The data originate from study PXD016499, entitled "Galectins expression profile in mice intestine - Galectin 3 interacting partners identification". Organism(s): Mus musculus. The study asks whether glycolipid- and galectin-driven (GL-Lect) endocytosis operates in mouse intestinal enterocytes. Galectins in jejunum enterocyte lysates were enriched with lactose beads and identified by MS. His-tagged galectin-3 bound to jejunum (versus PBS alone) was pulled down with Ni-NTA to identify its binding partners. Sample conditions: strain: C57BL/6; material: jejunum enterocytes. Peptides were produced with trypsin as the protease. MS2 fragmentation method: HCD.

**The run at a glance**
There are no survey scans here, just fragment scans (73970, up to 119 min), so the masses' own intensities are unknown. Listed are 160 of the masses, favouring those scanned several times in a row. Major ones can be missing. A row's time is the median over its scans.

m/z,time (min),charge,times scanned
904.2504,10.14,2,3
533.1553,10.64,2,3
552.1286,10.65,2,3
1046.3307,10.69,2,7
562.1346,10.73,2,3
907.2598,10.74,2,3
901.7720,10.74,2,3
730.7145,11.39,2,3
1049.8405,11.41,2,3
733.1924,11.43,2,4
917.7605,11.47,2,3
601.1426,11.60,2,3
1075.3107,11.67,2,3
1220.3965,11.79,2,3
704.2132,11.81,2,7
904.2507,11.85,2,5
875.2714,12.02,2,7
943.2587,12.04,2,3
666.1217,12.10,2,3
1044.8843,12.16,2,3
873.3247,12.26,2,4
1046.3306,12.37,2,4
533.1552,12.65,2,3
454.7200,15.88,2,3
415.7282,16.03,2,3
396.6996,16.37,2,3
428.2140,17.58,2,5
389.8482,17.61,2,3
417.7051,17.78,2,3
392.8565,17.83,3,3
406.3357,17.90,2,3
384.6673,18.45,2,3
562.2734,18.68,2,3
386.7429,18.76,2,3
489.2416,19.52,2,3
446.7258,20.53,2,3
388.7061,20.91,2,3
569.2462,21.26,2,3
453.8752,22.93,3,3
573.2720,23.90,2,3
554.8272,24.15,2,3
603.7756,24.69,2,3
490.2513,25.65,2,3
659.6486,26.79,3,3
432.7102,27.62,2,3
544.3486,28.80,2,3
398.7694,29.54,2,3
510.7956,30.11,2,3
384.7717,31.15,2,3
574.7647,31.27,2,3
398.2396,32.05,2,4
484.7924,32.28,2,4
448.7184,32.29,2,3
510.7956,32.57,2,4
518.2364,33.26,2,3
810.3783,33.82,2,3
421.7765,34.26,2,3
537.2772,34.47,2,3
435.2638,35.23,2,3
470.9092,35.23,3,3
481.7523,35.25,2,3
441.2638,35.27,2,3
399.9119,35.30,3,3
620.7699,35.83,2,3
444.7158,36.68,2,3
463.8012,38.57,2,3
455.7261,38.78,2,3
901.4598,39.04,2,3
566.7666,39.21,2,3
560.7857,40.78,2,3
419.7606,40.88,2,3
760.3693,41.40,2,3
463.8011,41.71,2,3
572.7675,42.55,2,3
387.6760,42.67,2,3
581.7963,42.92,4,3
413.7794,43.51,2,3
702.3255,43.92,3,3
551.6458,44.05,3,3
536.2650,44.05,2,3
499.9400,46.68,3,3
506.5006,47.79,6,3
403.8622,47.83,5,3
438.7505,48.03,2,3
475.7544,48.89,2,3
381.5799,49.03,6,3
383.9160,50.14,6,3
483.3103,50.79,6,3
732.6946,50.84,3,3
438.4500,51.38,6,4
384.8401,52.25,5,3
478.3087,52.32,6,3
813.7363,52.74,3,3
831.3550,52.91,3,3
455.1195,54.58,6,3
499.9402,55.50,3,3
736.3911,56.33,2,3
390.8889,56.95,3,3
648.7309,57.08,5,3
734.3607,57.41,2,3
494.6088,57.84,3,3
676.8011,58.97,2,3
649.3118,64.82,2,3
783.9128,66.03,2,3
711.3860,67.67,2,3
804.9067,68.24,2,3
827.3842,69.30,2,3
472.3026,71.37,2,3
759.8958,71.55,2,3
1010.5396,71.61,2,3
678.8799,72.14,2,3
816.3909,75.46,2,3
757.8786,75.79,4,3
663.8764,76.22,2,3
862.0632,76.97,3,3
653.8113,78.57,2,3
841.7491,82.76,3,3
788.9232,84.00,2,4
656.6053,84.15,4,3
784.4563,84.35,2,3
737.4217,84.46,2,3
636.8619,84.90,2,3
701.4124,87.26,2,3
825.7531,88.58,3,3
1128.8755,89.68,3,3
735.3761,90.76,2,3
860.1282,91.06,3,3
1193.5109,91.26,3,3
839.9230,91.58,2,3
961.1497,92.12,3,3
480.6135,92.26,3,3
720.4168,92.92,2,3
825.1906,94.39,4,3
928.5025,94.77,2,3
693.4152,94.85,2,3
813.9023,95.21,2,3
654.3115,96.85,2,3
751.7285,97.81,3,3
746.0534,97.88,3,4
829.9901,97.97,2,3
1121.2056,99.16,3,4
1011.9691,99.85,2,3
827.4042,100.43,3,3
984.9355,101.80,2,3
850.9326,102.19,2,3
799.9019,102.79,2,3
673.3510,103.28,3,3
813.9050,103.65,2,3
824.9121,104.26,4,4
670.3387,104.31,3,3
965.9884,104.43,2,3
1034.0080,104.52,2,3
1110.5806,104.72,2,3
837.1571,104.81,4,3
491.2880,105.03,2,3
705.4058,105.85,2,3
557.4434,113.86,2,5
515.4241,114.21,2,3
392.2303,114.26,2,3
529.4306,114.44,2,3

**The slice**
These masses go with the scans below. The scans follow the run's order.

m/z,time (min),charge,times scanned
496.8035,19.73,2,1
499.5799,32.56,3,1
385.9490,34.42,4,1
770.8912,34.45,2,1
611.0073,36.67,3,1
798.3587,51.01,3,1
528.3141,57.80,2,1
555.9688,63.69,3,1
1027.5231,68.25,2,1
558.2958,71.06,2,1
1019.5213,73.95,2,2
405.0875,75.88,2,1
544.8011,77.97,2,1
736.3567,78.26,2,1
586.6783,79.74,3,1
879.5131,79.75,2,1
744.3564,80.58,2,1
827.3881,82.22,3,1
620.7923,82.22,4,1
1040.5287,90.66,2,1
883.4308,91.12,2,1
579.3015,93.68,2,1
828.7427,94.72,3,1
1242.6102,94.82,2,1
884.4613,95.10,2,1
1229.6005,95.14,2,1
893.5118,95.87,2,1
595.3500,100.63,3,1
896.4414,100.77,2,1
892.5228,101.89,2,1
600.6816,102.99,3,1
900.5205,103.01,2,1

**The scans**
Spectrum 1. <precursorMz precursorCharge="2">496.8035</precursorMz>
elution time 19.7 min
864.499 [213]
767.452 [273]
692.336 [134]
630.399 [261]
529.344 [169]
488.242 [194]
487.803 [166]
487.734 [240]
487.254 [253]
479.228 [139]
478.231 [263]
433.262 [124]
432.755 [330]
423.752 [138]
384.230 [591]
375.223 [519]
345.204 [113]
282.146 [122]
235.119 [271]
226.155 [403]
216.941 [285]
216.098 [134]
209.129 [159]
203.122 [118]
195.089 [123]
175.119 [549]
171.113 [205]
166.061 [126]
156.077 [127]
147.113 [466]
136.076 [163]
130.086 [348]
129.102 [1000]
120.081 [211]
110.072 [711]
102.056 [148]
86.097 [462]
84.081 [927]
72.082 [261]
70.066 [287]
Marked peaks: 70.066 -> immonium P, 84.081 -> immonium K-NH3, 86.097 -> immonium L/I, 110.072 -> immonium H, 175.119 -> y1, 209.129 -> b2-NH3, 226.155 -> b2, 235.119 -> internal PH, 345.204 -> b3-H2O, 375.223 -> y6-H2O++, 384.230 -> y6++, 423.752 -> y7-H2O++, 432.755 -> y7++, 487.803 -> precursor-H2O++, 529.344 -> y4, 630.399 -> y5, 767.452 -> y6, 864.499 -> y7
Sequences that fit:
1. KPHTLLQR (confident)

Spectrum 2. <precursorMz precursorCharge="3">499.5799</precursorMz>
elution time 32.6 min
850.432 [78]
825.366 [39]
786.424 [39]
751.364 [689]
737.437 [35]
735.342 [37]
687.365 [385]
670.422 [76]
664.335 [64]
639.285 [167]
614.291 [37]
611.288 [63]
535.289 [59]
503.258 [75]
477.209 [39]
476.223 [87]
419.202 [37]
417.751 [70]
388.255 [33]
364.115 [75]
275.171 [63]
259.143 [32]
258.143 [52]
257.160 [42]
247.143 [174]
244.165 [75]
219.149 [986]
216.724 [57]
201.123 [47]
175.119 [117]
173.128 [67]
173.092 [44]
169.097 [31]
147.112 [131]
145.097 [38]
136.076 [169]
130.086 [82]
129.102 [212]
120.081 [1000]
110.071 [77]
Marked peaks: 120.081 -> immonium F, 129.102 -> y1-H2O, 130.086 -> y1-NH3, 136.076 -> immonium Y, 147.112 -> y1, 419.202 -> b3, 476.223 -> b4, 503.258 -> y5, 611.288 -> a5, 614.291 -> y6-NH3, 639.285 -> b5, 735.342 -> b6-NH3
Sequences that fit:
1. RFDGYLNQGANNK (probable)

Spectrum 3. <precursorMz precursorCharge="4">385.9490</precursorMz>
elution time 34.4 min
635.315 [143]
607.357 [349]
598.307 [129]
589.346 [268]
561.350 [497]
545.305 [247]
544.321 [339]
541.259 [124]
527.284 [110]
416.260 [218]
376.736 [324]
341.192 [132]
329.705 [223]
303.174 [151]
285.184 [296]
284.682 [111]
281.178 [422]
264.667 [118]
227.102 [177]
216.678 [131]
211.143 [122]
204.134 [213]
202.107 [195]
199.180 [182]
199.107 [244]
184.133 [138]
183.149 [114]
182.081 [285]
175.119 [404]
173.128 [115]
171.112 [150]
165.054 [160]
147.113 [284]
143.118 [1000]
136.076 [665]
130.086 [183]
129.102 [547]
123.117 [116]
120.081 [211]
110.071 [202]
Marked peaks: 110.071 -> immonium H, 129.102 -> y1-H2O, 130.086 -> y1-NH3, 143.118 -> a2, 147.113 -> y1, 171.112 -> b2, 204.134 -> y2, 341.192 -> y3, 541.259 -> y9-H2O++, 598.307 -> y5, 635.315 -> y11++
Sequences that fit:
1. GITGIEDKEAWHGK (probable)

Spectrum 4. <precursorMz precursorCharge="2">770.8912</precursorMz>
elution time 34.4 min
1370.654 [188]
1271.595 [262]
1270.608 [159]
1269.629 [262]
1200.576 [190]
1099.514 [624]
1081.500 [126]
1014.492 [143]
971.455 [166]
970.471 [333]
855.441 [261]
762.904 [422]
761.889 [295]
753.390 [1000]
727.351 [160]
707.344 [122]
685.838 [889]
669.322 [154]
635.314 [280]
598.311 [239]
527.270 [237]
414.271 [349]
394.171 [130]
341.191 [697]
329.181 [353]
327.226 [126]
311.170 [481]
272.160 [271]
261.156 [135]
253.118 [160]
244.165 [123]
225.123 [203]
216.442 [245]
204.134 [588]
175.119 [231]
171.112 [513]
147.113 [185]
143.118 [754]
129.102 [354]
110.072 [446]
The same neutral mass as scan 3, at another charge and at about the same time. The peaks in common include that scan's b2, y1, y2, y3, y5 and y11++.
Marked peaks: 110.072 -> immonium H, 129.102 -> y1-H2O, 143.118 -> a2, 147.113 -> y1, 171.112 -> b2, 204.134 -> y2, 244.165 -> a3, 272.160 -> b3, 311.170 -> b4-H2O, 329.181 -> b4, 341.191 -> y3, 527.270 -> y4, 598.311 -> y5, 635.314 -> y11++, 669.322 -> b12++, 685.838 -> y12++, 727.351 -> y6, 761.889 -> precursor-H2O++, 855.441 -> y7, 970.471 -> y8, 1014.492 -> b10, 1081.500 -> y9-H2O, 1099.514 -> y9, 1200.576 -> b11, 1269.629 -> y11, 1370.654 -> y12
Sequences that fit:
1. GITGIEDKEAWHGK (confident)

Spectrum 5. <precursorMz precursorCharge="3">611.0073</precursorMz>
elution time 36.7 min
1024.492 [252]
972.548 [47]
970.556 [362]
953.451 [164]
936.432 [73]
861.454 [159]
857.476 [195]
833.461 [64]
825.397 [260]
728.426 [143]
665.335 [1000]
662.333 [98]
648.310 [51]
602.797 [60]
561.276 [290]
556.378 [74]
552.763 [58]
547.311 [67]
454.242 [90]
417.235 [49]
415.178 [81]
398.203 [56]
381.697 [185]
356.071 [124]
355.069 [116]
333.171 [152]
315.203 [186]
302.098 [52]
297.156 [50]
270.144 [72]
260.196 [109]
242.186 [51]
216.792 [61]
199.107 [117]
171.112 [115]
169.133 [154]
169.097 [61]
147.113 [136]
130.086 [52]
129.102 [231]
Marked peaks: 129.102 -> y1-H2O, 130.086 -> y1-NH3, 147.113 -> y1, 169.097 -> internal PA, 242.186 -> internal LK, 302.098 -> internal EGD, 315.203 -> y3, 333.171 -> b6++, 381.697 -> b7++, 415.178 -> internal IEGD, 454.242 -> b4, 556.378 -> y5, 648.310 -> b6-NH3, 665.335 -> b6, 728.426 -> y7, 833.461 -> a8, 857.476 -> y8, 861.454 -> b8, 970.556 -> y9
Sequences that fit:
1. ARPEPNPVIEGDLKPAK (confident)
Another precursor seems to contribute: TPAQYDASELK, 2+, precursor 611.80. Ions: 199.107 -> b2, 260.196 -> y2, 270.144 -> b3, 398.203 -> b4, 547.311 -> y5, 662.333 -> y6, 825.397 -> y7, 953.451 -> y8, 1024.492 -> y9

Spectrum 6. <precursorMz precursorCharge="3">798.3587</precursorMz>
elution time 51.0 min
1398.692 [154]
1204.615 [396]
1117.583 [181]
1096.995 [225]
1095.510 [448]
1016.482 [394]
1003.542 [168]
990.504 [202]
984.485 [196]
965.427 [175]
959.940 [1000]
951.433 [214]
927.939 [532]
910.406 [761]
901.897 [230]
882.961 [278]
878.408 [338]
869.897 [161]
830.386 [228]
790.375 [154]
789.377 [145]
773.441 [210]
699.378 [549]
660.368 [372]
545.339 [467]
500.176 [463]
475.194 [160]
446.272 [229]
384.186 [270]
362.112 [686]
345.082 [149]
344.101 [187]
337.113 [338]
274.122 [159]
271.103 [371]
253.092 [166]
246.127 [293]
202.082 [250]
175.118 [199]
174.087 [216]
Marked peaks: 174.087 -> a2, 175.118 -> y1, 202.082 -> b2, 246.127 -> internal C[+57.0215]I-CO, 274.122 -> internal C[+57.0215]I, 344.101 -> b3-H2O, 345.082 -> b3-NH3, 362.112 -> b3, 446.272 -> y4, 475.194 -> b4, 545.339 -> y5, 660.368 -> y6, 830.386 -> y15++, 878.408 -> y16-CH4SO++, 901.897 -> y16-NH3++, 910.406 -> y16++, 927.939 -> y17-CH4SO++, 951.433 -> y17-NH3++, 959.940 -> y17++, 984.485 -> y18-CH4SO++, 1003.542 -> y9, 1016.482 -> y18++, 1117.583 -> y10, 1204.615 -> y11, 1398.692 -> y13
Sequences that fit:
1. NSC[+57.0215]IVC[+57.0215]NM[+15.9949]GHSNTEIDVASLR (confident)

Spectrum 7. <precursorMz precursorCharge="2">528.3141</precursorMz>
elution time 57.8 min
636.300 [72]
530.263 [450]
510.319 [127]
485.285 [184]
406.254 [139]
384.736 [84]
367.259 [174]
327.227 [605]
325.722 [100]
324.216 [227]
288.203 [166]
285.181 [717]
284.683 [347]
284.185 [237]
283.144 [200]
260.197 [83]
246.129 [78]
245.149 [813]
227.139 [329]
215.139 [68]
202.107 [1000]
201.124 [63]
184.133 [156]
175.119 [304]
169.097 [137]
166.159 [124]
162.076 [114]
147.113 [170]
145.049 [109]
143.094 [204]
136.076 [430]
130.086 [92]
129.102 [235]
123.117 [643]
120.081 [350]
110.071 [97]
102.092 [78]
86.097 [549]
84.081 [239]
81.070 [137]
Marked peaks: -
Sequences that fit: none found

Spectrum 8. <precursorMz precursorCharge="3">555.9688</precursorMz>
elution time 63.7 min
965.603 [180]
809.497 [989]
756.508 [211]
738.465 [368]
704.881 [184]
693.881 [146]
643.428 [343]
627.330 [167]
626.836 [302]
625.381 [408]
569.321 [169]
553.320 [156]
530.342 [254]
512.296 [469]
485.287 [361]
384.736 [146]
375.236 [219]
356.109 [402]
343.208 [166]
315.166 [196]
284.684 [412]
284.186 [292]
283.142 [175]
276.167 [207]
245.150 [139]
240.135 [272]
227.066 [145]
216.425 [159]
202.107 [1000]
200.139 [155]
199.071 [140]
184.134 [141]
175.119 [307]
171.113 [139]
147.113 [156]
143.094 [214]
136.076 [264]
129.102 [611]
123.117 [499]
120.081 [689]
Marked peaks: 175.119 -> y1, 240.135 -> b3-H2O, 276.167 -> y2, 315.166 -> b4, 375.236 -> y3, 512.296 -> y4, 569.321 -> y11++, 625.381 -> y5, 626.836 -> y12++, 704.881 -> y14++, 738.465 -> y6, 809.497 -> y7, 965.603 -> y9
Sequences that fit:
1. GSLGVDGDGVALLHVTR (confident)

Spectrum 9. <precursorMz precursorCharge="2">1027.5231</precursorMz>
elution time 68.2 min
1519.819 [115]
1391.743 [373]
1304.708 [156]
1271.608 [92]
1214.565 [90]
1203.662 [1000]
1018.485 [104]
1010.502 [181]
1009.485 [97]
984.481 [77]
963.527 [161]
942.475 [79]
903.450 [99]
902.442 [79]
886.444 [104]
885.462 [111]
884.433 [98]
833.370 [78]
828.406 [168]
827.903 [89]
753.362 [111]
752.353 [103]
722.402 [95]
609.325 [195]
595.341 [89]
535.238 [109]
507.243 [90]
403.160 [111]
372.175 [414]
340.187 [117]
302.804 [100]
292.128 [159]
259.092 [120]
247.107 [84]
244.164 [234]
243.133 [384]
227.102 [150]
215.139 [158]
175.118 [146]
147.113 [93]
Marked peaks: -
Sequences that fit: not identified

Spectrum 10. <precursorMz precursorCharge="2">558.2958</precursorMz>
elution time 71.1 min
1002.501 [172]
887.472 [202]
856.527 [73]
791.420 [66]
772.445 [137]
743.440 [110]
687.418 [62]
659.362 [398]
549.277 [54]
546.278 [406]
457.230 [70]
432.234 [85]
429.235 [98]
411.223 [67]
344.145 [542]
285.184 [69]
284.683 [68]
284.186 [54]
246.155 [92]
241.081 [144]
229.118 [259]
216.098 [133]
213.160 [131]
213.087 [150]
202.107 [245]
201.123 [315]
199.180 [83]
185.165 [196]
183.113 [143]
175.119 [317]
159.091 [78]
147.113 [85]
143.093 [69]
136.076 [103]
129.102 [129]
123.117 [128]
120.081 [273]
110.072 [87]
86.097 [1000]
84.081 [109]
Marked peaks: 86.097 -> immonium L/I, 159.091 -> immonium W, 175.119 -> y1, 201.123 -> a2, 229.118 -> b2, 246.155 -> y2, 344.145 -> b3, 429.235 -> a4, 432.234 -> y3, 457.230 -> b4, 546.278 -> y4, 659.362 -> y5, 772.445 -> y6, 887.472 -> y7, 1002.501 -> y8
Sequences that fit:
1. LDDLINWAR (confident)

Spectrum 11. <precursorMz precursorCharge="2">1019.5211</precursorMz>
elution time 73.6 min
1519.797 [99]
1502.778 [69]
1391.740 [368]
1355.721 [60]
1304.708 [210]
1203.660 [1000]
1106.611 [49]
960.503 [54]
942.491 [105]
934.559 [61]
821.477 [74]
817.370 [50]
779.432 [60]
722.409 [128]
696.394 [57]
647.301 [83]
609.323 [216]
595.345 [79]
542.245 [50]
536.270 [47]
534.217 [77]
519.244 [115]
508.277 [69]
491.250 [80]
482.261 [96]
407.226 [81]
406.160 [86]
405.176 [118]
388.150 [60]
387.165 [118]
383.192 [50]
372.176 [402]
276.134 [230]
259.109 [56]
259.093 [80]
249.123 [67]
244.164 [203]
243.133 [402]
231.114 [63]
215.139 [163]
Marked peaks: 215.139 -> a2, 243.133 -> b2, 244.164 -> y2, 259.093 -> internal EE, 276.134 -> internal FQ, 372.176 -> b3, 383.192 -> internal PGDI, 387.165 -> internal EFQ-H2O, 388.150 -> internal EEF-H2O, 405.176 -> internal EFQ, 406.160 -> internal EEF, 407.226 -> y3, 482.261 -> internal PGDIV, 491.250 -> y4-NH3, 508.277 -> y4, 519.244 -> b4, 534.217 -> internal EEFQ, 595.345 -> internal PGDIVI, 609.323 -> y5, 647.301 -> b5, 722.409 -> y6, 817.370 -> b7-H2O, 821.477 -> y7, 934.559 -> y8, 1106.611 -> y10, 1203.660 -> y11, 1304.708 -> y12, 1391.740 -> y13, 1502.778 -> y14-NH3, 1519.797 -> y14
Sequences that fit:
1. IEEFQSTPGDIVITTYPK (confident)

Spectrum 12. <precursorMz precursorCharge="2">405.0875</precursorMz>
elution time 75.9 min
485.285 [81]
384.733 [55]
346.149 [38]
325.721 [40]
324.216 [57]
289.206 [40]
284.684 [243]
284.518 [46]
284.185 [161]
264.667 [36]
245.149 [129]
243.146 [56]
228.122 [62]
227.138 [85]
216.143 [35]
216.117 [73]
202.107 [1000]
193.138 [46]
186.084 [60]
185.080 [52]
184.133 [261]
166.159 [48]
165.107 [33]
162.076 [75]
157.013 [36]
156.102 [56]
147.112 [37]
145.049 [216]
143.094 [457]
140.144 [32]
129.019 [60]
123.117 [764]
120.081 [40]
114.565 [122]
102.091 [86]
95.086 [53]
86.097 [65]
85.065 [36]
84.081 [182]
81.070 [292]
Marked peaks: -
Sequences that fit: no reliable match

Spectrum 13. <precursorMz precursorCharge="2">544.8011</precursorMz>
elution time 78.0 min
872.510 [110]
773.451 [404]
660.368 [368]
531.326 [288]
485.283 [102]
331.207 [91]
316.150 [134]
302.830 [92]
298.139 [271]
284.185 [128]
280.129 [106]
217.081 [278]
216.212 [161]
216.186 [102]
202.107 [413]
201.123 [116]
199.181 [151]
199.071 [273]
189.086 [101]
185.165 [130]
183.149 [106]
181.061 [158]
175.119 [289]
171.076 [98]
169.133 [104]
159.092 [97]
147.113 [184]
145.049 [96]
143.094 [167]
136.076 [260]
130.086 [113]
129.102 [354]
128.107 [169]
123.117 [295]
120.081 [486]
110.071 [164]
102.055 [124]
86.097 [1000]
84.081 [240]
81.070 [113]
Marked peaks: 86.097 -> immonium L/I, 102.055 -> a1, 175.119 -> y1, 189.086 -> a2, 199.071 -> b2-H2O, 201.123 -> internal SL, 217.081 -> b2, 298.139 -> b3-H2O, 316.150 -> b3, 331.207 -> y3, 531.326 -> y5, 660.368 -> y6, 773.451 -> y7, 872.510 -> y8
Sequences that fit:
1. [+42.0106]-SSVLESLVGR (probable)

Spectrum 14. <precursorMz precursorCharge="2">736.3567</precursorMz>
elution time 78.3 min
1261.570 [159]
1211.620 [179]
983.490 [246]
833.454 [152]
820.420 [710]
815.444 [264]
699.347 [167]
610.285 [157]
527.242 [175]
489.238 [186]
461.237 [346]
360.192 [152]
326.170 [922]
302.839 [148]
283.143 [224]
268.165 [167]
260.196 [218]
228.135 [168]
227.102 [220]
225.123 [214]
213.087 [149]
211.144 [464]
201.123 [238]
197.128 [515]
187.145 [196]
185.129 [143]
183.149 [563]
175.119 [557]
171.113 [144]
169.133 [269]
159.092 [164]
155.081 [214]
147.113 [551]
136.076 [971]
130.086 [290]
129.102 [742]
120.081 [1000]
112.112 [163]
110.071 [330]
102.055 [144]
Marked peaks: 112.112 -> a1, 120.081 -> immonium F, 129.102 -> y1-H2O, 130.086 -> y1-NH3, 136.076 -> immonium Y, 147.113 -> y1, 183.149 -> a2, 211.144 -> b2, 228.135 -> internal IN, 326.170 -> b3, 461.237 -> a4, 489.238 -> b4, 527.242 -> internal PINSD, 610.285 -> y5, 820.420 -> y7, 983.490 -> y8, 1261.570 -> y10
Sequences that fit:
1. [+26.0157]-LADYYPINSDFK (probable)

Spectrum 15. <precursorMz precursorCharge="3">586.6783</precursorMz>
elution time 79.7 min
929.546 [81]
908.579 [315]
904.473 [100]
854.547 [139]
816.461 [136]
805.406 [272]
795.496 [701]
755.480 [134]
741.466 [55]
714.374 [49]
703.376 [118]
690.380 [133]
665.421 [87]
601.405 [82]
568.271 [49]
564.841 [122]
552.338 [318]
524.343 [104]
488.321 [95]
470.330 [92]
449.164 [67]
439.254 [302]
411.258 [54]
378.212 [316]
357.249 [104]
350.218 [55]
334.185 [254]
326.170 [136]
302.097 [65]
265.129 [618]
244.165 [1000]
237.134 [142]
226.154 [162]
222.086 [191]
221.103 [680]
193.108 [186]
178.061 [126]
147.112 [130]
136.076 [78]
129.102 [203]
Marked peaks: 129.102 -> y1-H2O, 147.112 -> y1, 226.154 -> y2-H2O, 244.165 -> y2, 302.097 -> internal DGE, 357.249 -> y3, 449.164 -> internal DGEF, 488.321 -> b4, 601.405 -> b5, 690.380 -> y6, 755.480 -> b7, 805.406 -> y7, 854.547 -> b8, 904.473 -> y8
Sequences that fit:
1. VFKIIPGVVDGEFLPK (confident)

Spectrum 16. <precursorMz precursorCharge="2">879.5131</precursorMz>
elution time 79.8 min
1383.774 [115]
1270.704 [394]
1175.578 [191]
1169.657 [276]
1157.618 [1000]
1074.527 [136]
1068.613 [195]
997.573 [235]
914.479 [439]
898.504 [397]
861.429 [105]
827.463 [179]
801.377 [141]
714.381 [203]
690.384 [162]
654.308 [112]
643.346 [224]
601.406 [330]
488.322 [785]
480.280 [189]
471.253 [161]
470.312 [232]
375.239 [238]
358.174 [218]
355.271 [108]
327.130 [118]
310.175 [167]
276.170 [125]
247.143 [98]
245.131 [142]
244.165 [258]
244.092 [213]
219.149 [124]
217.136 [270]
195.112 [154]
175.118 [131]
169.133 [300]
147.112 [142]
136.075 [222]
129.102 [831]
The same neutral mass as scan 15, at another charge and at about the same time. Shared peaks include scan 15's b4, b5, y1, y2 and y6.
Marked peaks: 129.102 -> y1-H2O, 147.112 -> y1, 219.149 -> a2, 244.165 -> y2, 247.143 -> b2, 355.271 -> internal KII, 375.239 -> b3, 470.312 -> b4-H2O, 488.322 -> b4, 601.406 -> b5, 690.384 -> y6, 1157.618 -> y11, 1270.704 -> y12, 1383.774 -> y13
Sequences that fit:
1. VFKIIPGVVDGEFLPK (probable)
Another precursor seems to contribute: LMNETTAVALAYGIYK, 2+, precursor 879.46. Ions: 245.131 -> b2, 310.175 -> y2, 480.280 -> y4, 643.346 -> y5, 714.381 -> y6, 827.463 -> y7, 898.504 -> y8, 997.573 -> y9, 1068.613 -> y10, 1169.657 -> y11

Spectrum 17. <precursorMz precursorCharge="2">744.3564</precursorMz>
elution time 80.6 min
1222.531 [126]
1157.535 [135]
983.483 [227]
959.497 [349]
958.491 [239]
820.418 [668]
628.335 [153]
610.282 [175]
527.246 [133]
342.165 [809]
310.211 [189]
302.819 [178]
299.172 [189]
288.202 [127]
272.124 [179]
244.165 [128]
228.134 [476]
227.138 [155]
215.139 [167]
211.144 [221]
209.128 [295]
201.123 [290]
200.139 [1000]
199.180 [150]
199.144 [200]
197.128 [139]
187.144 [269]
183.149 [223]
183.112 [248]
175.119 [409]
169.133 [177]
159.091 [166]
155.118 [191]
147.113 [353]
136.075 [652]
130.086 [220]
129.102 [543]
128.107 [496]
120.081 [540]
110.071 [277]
Relative to scan 14, the neutral mass is about 16.00 Da heavier. Shared peaks include scan 14's y1, y5, y7 and y8. Moved by the same mass: scan 14's b2 to 227.138, b3 to 342.165.
Marked peaks: 120.081 -> immonium F, 128.107 -> a1, 129.102 -> y1-H2O, 130.086 -> y1-NH3, 136.075 -> immonium Y, 147.113 -> y1, 183.149 -> internal PI-CO, 199.144 -> a2, 200.139 -> internal IN-CO, 209.128 -> b2-H2O, 211.144 -> internal PI, 227.138 -> b2, 228.134 -> internal IN, 342.165 -> b3, 527.246 -> internal PINSD, 610.282 -> y5, 820.418 -> y7, 983.483 -> y8
Sequences that fit:
1. [+42.0106]-LADYYPINSDFK (probable)

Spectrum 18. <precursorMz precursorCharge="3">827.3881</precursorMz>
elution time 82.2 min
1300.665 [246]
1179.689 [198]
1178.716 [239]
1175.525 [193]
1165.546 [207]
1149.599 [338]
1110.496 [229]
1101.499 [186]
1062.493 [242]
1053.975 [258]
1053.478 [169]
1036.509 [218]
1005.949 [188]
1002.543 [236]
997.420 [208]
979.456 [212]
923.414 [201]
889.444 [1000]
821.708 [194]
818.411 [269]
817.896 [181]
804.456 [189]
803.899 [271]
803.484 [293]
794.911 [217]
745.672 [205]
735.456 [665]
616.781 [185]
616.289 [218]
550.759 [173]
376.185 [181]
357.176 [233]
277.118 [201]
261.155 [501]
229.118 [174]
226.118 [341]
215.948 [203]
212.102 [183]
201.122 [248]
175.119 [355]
Marked peaks: 201.122 -> a2, 229.118 -> b2, 261.155 -> y2, 357.176 -> b3, 376.185 -> y3, 803.899 -> y13++, 821.708 -> precursor-NH3+++, 979.456 -> b16++, 1005.949 -> y16++, 1053.478 -> y17-H2O++, 1053.975 -> y17-NH3++, 1062.493 -> y17++, 1101.499 -> b18-H2O++, 1110.496 -> b18++, 1175.525 -> y19-NH3++
Sequences that fit:
1. IDQLEC[+57.0215]DHQLIQEALIFDNK, carrying a potassium ion in place of a proton (+37.956 Da) at an undetermined site (possible)

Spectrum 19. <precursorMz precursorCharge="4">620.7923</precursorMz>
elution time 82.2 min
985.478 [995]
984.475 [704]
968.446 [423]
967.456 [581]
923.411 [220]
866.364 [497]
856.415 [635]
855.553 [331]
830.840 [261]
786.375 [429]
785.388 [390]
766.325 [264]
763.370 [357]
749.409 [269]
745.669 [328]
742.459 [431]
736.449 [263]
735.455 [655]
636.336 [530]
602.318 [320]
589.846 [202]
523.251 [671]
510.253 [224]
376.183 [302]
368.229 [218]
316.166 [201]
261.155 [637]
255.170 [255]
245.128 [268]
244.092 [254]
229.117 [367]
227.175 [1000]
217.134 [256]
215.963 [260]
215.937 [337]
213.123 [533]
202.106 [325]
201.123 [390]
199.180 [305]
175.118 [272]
Marked peaks: 201.123 -> a2, 229.117 -> b2, 261.155 -> y2, 376.183 -> y3, 523.251 -> y4, 636.336 -> y5, 749.409 -> y6, 766.325 -> b12++, 830.840 -> b13++, 866.364 -> b14++
Sequences that fit:
1. IDQLEC[+57.0215]DHQLIQEALIFDNK and a calcium ion in place of two protons (+37.947 Da), position not fixed by the fragments (possible)

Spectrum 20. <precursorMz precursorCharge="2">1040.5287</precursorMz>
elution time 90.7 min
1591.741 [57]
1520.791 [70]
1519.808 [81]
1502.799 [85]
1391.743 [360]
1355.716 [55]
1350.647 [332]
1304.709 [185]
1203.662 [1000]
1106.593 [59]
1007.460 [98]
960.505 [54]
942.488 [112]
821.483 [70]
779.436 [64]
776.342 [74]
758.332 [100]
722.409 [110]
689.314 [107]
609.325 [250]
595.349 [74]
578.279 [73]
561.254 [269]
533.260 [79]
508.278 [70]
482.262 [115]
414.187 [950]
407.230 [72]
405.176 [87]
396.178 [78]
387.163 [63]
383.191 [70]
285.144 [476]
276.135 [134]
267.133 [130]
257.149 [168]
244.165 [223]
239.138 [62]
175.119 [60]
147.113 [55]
Relative to scan 11, the neutral mass is about 42.02 Da heavier. Shared peaks include scan 11's y4, y5, y6, y7, y11, y12, y13 and y14. Moved by the same mass: that scan's b2 to 285.144, b3 to 414.187, b4 to 561.254, b5 to 689.314.
Marked peaks: 147.113 -> y1, 244.165 -> y2, 257.149 -> a2, 267.133 -> b2-H2O, 276.135 -> internal FQ, 285.144 -> b2, 383.191 -> internal PGDI, 387.163 -> internal EFQ-H2O, 396.178 -> b3-H2O, 405.176 -> internal EFQ, 407.230 -> y3, 414.187 -> b3, 482.262 -> internal PGDIV, 508.278 -> y4, 533.260 -> a4, 561.254 -> b4, 609.325 -> y5, 689.314 -> b5, 722.409 -> y6, 758.332 -> b6-H2O, 776.342 -> b6, 821.483 -> y7, 1203.662 -> y11, 1304.709 -> y12, 1391.743 -> y13, 1519.808 -> y14
Sequences that fit:
1. [+42.0106]-IEEFQSTPGDIVITTYPK (probable)

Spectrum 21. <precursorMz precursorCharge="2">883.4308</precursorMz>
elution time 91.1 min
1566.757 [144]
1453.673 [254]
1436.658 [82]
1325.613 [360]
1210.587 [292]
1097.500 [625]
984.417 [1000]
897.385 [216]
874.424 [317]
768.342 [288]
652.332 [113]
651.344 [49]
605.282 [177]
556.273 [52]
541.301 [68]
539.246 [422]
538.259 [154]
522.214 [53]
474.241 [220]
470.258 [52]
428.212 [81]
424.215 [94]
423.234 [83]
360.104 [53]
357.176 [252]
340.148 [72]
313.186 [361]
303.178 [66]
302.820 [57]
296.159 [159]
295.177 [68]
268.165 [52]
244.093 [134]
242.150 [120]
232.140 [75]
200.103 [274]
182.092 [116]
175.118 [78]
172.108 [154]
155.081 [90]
Marked peaks: 172.108 -> a2, 175.118 -> y1, 182.092 -> b2-H2O, 200.103 -> b2, 232.140 -> y2, 242.150 -> internal LQ, 244.093 -> internal QD, 295.177 -> b3-H2O, 296.159 -> b3-NH3, 303.178 -> y3, 313.186 -> b3, 357.176 -> internal LQD, 423.234 -> b4-H2O, 424.215 -> b4-NH3, 428.212 -> internal ALQD, 470.258 -> internal LQDL, 474.241 -> y5, 538.259 -> b5-H2O, 539.246 -> b5-NH3, 556.273 -> b5, 605.282 -> y6, 651.344 -> b6-H2O, 652.332 -> b6-NH3, 768.342 -> y7, 874.424 -> precursor-H2O++, 897.385 -> y8, 984.417 -> y9, 1097.500 -> y10, 1210.587 -> y11, 1325.613 -> y12, 1453.673 -> y13, 1566.757 -> y14
Sequences that fit:
1. QALQDLLSEYMGNAGR (confident)

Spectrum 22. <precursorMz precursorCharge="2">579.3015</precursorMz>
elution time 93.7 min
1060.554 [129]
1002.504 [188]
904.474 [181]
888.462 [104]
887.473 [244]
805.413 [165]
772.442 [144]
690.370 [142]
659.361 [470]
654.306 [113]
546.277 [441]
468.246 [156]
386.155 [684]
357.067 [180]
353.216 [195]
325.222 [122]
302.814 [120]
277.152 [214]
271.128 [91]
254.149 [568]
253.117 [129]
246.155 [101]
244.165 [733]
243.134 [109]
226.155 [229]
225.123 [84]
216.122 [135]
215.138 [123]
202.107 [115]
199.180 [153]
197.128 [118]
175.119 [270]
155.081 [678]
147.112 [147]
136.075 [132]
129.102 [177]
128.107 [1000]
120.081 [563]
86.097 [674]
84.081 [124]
Against scan 10, the neutral mass is about 42.01 Da heavier. Recurring here: scan 10's y1, y2, y4, y5, y6, y7 and y8. Shifted by that mass: that scan's b2 to 271.128, b3 to 386.155.
Marked peaks: 86.097 -> immonium L/I, 128.107 -> a1, 175.119 -> y1, 243.134 -> a2, 246.155 -> y2, 253.117 -> b2-H2O, 271.128 -> b2, 386.155 -> b3, 546.277 -> y4, 659.361 -> y5, 772.442 -> y6, 887.473 -> y7, 1002.504 -> y8
Sequences that fit:
1. [+42.0106]-LDDLINWAR (probable)

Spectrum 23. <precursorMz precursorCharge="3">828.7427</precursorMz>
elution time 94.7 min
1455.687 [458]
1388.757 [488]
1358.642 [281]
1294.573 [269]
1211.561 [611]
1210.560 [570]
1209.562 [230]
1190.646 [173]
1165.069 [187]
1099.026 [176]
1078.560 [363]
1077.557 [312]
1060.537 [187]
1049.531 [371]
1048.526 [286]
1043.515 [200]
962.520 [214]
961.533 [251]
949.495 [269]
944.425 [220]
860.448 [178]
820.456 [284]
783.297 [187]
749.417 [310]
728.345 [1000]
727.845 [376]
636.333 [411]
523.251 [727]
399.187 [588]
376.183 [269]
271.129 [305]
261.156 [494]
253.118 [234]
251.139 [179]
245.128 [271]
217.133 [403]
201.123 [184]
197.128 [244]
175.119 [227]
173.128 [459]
Marked peaks: 253.118 -> b2-H2O, 261.156 -> y2, 271.129 -> b2, 376.183 -> y3, 399.187 -> b3, 523.251 -> y4, 636.333 -> y5, 749.417 -> y6, 820.456 -> y7, 949.495 -> y8, 1043.515 -> y17++, 1060.537 -> y9-NH3, 1077.557 -> y9, 1078.560 -> y9 iso1, 1099.026 -> y18-NH3++, 1165.069 -> y19++, 1190.646 -> y10, 1294.573 -> b10
Sequences that fit:
1. [+42.0106]-IDQLEC[+57.0215]DHQLIQEALIFDNK (probable)

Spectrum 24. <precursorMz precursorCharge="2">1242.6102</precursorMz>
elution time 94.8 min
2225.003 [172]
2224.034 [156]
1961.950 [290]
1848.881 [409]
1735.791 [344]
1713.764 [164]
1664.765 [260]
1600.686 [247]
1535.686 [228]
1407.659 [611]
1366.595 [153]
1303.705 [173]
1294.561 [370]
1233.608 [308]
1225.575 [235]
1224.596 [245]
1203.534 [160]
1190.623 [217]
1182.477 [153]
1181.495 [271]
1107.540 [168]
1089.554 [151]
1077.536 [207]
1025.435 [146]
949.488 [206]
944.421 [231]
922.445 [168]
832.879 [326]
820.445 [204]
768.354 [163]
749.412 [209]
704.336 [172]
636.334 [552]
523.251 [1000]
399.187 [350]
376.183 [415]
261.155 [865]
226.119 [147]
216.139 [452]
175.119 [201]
Marked peaks: 261.155 -> y2, 376.183 -> y3, 399.187 -> b3, 523.251 -> y4, 636.334 -> y5, 704.336 -> b11++, 749.412 -> y6, 768.354 -> b12++, 820.445 -> y7, 832.879 -> b13++, 922.445 -> y15++, 949.488 -> y8, 1077.536 -> y9, 1107.540 -> y18++, 1181.495 -> b9, 1190.623 -> y10, 1233.608 -> precursor-H2O++, 1294.561 -> b10, 1303.705 -> y11, 1407.659 -> b11, 1535.686 -> b12, 1664.765 -> b13, 1735.791 -> b14, 1848.881 -> b15, 1961.950 -> b16, 2224.034 -> b18
Sequences that fit:
1. [+42.0106]-IDQLEC[+57.0215]DHQLIQEALIFDNK (unlikely)

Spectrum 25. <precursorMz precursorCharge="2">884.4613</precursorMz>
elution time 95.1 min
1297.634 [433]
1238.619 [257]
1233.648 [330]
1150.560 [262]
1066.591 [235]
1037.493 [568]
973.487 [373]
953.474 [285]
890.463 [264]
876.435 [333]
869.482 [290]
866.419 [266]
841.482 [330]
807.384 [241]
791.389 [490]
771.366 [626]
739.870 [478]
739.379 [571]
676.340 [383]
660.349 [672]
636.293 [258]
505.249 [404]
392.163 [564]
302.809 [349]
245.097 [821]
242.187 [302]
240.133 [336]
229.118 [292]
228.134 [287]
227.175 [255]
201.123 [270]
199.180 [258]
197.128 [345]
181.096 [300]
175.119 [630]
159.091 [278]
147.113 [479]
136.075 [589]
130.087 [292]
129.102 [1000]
Marked peaks: 175.119 -> y1, 199.180 -> a2, 227.175 -> b2, 392.163 -> internal PM[+15.9949]F, 505.249 -> internal LPM[+15.9949]F, 660.349 -> y6, 771.366 -> y13++, 791.389 -> y7, 890.463 -> y8, 1037.493 -> y9, 1233.648 -> y11-CH4SO, 1297.634 -> y11
Sequences that fit:
1. LLPM[+15.9949]FLM[+15.9949]VMPGMISR (probable)

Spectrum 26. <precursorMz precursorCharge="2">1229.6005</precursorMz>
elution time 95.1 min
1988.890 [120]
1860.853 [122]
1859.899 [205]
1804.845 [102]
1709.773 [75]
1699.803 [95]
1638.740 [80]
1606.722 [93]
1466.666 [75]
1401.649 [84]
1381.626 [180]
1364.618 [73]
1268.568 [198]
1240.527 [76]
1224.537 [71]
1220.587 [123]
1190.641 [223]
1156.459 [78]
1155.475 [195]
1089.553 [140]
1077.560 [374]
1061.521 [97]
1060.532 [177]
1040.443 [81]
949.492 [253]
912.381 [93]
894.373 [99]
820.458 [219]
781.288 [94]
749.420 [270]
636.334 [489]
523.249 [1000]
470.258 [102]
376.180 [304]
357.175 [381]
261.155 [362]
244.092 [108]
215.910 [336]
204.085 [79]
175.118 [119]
Compared with scan 23, the neutral mass is about 26.02 Da lighter. The peaks in common include scan 23's y3, y4, y5, y6, y7, y8, y9 and y10. Moved by the same mass: scan 23's b10 to 1268.568.
Marked peaks: 244.092 -> internal DQ, 261.155 -> y2, 357.175 -> b3, 376.180 -> y3, 470.258 -> b4, 523.249 -> y4, 636.334 -> y5, 749.420 -> y6, 820.458 -> y7, 949.492 -> y8, 1060.532 -> y9-NH3, 1077.560 -> y9, 1155.475 -> b9, 1190.641 -> y10, 1220.587 -> precursor-H2O++, 1268.568 -> b10, 1364.618 -> b11-NH3, 1381.626 -> b11, 1638.740 -> b13, 1709.773 -> b14, 1804.845 -> b15-H2O, 1859.899 -> y15
Sequences that fit:
1. IDQLEC[+57.0215]DH[+15.9949]QLIQEALIFDNK (likely)

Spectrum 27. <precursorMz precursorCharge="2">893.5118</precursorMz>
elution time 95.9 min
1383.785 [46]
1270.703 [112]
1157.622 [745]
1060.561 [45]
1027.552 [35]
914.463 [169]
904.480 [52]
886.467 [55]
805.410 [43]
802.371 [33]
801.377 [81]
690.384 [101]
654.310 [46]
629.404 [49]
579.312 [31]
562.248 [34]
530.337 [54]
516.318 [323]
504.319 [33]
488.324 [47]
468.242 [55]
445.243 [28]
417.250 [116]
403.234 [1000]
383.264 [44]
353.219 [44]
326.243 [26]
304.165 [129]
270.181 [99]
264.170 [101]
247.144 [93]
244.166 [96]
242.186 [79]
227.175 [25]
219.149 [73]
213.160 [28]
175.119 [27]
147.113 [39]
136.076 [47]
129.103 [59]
Compared with scan 15, the neutral mass is about 28.00 Da heavier. Shared peaks include that scan's y1, y2, y6, y7 and y8. Moved by the same mass: that scan's b4 to 516.318, b5 to 629.404.
Marked peaks: 129.103 -> y1-H2O, 147.113 -> y1, 219.149 -> a2, 227.175 -> internal II, 242.186 -> internal K[+27.9949]I-CO, 244.166 -> y2, 247.144 -> b2, 270.181 -> internal K[+27.9949]I, 304.165 -> internal FK[+27.9949], 353.219 -> internal PGVV, 383.264 -> internal K[+27.9949]II, 403.234 -> b3, 417.250 -> internal FK[+27.9949]I, 468.242 -> internal PGVVD, 488.324 -> a4, 504.319 -> y4, 516.318 -> b4, 530.337 -> internal FK[+27.9949]II, 579.312 -> y11++, 629.404 -> b5, 690.384 -> y6, 805.410 -> y7, 886.467 -> y8-H2O, 904.480 -> y8, 1060.561 -> y10, 1157.622 -> y11, 1270.703 -> y12, 1383.785 -> y13
Sequences that fit:
1. VFK[+27.9949]IIPGVVDGEFLPK (probable)

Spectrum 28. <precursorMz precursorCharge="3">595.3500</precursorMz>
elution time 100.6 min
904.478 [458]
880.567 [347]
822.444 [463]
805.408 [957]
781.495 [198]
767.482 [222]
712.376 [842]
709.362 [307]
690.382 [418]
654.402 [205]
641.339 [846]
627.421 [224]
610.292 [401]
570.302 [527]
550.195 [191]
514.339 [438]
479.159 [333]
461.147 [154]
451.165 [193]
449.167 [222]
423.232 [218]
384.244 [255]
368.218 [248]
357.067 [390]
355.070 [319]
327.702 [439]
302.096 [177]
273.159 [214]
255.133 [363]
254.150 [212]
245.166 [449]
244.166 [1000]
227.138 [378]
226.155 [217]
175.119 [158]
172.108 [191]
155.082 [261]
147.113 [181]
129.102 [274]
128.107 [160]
Compared with scan 15, this peptide measures about 26.02 Da heavier. Recurring here: that scan's y1, y2, y6, y7 and y8. Moved by the same mass: scan 15's b4 to 514.339, b5 to 627.421, b7 to 781.495, b8 to 880.567.
Marked peaks: 129.102 -> y1-H2O, 147.113 -> y1, 155.082 -> internal PG, 226.155 -> y2-H2O, 227.138 -> y2-NH3, 244.166 -> y2, 245.166 -> a2, 254.150 -> internal PGV, 273.159 -> b2, 302.096 -> internal DGE, 449.167 -> internal DGEF, 514.339 -> b4, 570.302 -> y11-H2O++, 627.421 -> b5, 690.382 -> y6, 781.495 -> b7, 805.408 -> y7, 880.567 -> b8, 904.478 -> y8
Sequences that fit:
1. [+26.0157]-VFKIIPGVVDGEFLPK (likely)

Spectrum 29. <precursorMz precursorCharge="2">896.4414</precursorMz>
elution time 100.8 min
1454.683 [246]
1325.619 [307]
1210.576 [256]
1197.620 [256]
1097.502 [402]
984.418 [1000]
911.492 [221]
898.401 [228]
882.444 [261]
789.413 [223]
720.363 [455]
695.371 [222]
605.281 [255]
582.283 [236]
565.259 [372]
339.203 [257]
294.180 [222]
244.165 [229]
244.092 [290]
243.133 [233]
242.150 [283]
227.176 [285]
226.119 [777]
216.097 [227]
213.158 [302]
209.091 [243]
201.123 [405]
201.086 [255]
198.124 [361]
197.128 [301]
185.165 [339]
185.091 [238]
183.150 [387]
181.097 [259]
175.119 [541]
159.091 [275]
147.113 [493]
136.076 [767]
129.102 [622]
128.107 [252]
Against scan 21, this peptide measures about 26.02 Da heavier. Recurring here: that scan's y1, y6, y9, y10, y11 and y12. Moved by the same mass: that scan's b2 to 226.119, b3 to 339.203, b5 to 582.283.
Marked peaks: 136.076 -> immonium Y, 175.119 -> y1, 198.124 -> a2, 201.123 -> internal LS, 209.091 -> b2-NH3, 216.097 -> internal QD-CO, 226.119 -> b2, 227.176 -> internal LL, 242.150 -> internal LQ, 244.092 -> internal QD, 339.203 -> b3, 565.259 -> b5-NH3, 582.283 -> b5, 605.281 -> y6, 695.371 -> b6, 984.418 -> y9, 1097.502 -> y10, 1210.576 -> y11, 1325.619 -> y12
Sequences that fit:
1. [+26.0157]-QALQDLLSEYMGNAGR (probable)

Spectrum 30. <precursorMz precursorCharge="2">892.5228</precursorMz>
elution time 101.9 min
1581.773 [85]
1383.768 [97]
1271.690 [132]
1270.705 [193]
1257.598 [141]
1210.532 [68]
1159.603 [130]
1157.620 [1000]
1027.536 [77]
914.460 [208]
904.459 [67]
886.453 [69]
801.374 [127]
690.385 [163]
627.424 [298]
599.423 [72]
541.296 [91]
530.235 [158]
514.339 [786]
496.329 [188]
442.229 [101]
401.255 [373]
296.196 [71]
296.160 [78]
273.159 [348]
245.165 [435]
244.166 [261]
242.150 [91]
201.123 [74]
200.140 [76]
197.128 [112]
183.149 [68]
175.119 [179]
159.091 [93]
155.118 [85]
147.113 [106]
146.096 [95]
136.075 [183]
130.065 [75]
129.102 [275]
Compared with scan 15, this peptide measures about 26.02 Da heavier. Shared peaks include that scan's y1, y2 and y6. Shifted by that mass: scan 15's b4 to 514.339, b5 to 627.424.
Marked peaks: 129.102 -> y1-H2O, 147.113 -> y1, 244.166 -> y2, 245.165 -> a2, 273.159 -> b2, 401.255 -> b3, 496.329 -> b4-H2O, 514.339 -> b4, 627.424 -> b5, 690.385 -> y6, 1157.620 -> y11, 1270.705 -> y12
Sequences that fit:
1. [+26.0157]-VFKIIPGVVDGEFLPK (likely)

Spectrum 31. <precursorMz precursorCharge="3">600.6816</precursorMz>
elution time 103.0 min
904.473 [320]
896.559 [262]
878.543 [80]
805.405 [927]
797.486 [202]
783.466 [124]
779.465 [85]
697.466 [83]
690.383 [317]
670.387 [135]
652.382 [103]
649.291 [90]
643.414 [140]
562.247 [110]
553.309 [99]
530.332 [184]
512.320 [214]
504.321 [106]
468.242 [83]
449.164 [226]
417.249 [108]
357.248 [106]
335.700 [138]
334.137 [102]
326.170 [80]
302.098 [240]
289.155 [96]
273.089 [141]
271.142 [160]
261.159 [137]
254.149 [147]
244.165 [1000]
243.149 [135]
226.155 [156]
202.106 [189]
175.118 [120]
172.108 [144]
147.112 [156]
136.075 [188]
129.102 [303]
Compared with scan 15, the neutral mass is about 42.01 Da heavier. The peaks in common include that scan's y1, y2, y3, y6, y7 and y8. Moved by the same mass: that scan's b4 to 530.332, b5 to 643.414, b7 to 797.486, b8 to 896.559.
Marked peaks: 129.102 -> y1-H2O, 147.112 -> y1, 226.155 -> y2-H2O, 244.165 -> y2, 254.149 -> internal PGV, 261.159 -> a2, 271.142 -> b2-H2O, 289.155 -> b2, 302.098 -> internal DGE, 334.137 -> internal GEF, 357.248 -> y3, 417.249 -> b3, 449.164 -> internal DGEF, 468.242 -> internal PGVVD, 504.321 -> y4, 512.320 -> b4-H2O, 530.332 -> b4, 643.414 -> b5, 690.383 -> y6, 797.486 -> b7, 805.405 -> y7, 878.543 -> b8-H2O, 896.559 -> b8, 904.473 -> y8
Sequences that fit:
1. [+42.0106]-VFKIIPGVVDGEFLPK (probable)

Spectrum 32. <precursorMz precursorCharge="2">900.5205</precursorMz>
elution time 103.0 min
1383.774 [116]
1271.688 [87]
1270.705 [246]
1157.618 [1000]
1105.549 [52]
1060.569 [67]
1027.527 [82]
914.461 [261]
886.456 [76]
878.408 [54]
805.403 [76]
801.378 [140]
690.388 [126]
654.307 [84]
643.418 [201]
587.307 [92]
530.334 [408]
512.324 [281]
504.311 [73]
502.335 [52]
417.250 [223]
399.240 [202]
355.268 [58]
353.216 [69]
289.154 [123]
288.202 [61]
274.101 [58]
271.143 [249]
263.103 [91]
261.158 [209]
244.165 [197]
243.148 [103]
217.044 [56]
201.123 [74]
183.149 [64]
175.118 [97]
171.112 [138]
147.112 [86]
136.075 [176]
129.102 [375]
Same neutral mass as scan 31, at another charge and at about the same time. Recurring here: scan 31's b3, b4, b5, y1, y2, y4, y6 and y7.
Marked peaks: 129.102 -> y1-H2O, 147.112 -> y1, 244.165 -> y2, 261.158 -> a2, 271.143 -> b2-H2O, 289.154 -> b2, 353.216 -> internal PGVV, 355.268 -> internal KII, 399.240 -> b3-H2O, 417.250 -> b3, 502.335 -> a4, 504.311 -> y4, 512.324 -> b4-H2O, 530.334 -> b4, 643.418 -> b5, 690.388 -> y6, 805.403 -> y7, 886.456 -> y8-H2O, 1060.569 -> y10, 1157.618 -> y11, 1270.705 -> y12, 1383.774 -> y13
Sequences that fit:
1. [+42.0106]-VFKIIPGVVDGEFLPK (likely)

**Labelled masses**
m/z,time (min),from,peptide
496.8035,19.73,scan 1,KPHTLLQR
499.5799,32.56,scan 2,RFDGYLNQGANNK
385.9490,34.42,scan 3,GITGIEDKEAWHGK
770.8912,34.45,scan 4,GITGIEDKEAWHGK
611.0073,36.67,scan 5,ARPEPNPVIEGDLKPAK
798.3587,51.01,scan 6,NSC[+57.0215]IVC[+57.0215]NM[+15.9949]GHSNTEIDVASLR
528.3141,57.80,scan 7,no label
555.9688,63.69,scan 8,GSLGVDGDGVALLHVTR
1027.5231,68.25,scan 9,no label
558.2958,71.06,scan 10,LDDLINWAR
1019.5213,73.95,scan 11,IEEFQSTPGDIVITTYPK
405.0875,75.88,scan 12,no label
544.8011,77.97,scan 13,[+42.0106]-SSVLESLVGR
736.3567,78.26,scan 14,[+26.0157]-LADYYPINSDFK
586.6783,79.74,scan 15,VFKIIPGVVDGEFLPK
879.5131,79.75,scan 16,VFKIIPGVVDGEFLPK
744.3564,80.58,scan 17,[+42.0106]-LADYYPINSDFK
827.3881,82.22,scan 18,IDQLEC[+57.0215]DHQLIQEALIFDNK + a potassium ion in place of a proton (+37.956 Da) (site open) (only a guess)
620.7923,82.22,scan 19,"IDQLEC[+57.0215]DHQLIQEALIFDNK plus a calcium ion in place of two protons (+37.947 Da), site not determined (only a guess)"
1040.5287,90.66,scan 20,[+42.0106]-IEEFQSTPGDIVITTYPK
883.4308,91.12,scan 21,QALQDLLSEYMGNAGR
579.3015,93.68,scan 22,[+42.0106]-LDDLINWAR
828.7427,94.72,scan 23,[+42.0106]-IDQLEC[+57.0215]DHQLIQEALIFDNK
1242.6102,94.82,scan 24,[+42.0106]-IDQLEC[+57.0215]DHQLIQEALIFDNK (only a guess)
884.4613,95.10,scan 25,LLPM[+15.9949]FLM[+15.9949]VMPGMISR
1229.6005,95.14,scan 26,IDQLEC[+57.0215]DH[+15.9949]QLIQEALIFDNK (uncertain)
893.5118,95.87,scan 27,VFK[+27.9949]IIPGVVDGEFLPK
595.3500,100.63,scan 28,[+26.0157]-VFKIIPGVVDGEFLPK (uncertain)
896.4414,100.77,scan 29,[+26.0157]-QALQDLLSEYMGNAGR
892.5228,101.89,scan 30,[+26.0157]-VFKIIPGVVDGEFLPK (uncertain)
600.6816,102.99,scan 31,[+42.0106]-VFKIIPGVVDGEFLPK
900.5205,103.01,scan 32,[+42.0106]-VFKIIPGVVDGEFLPK (uncertain)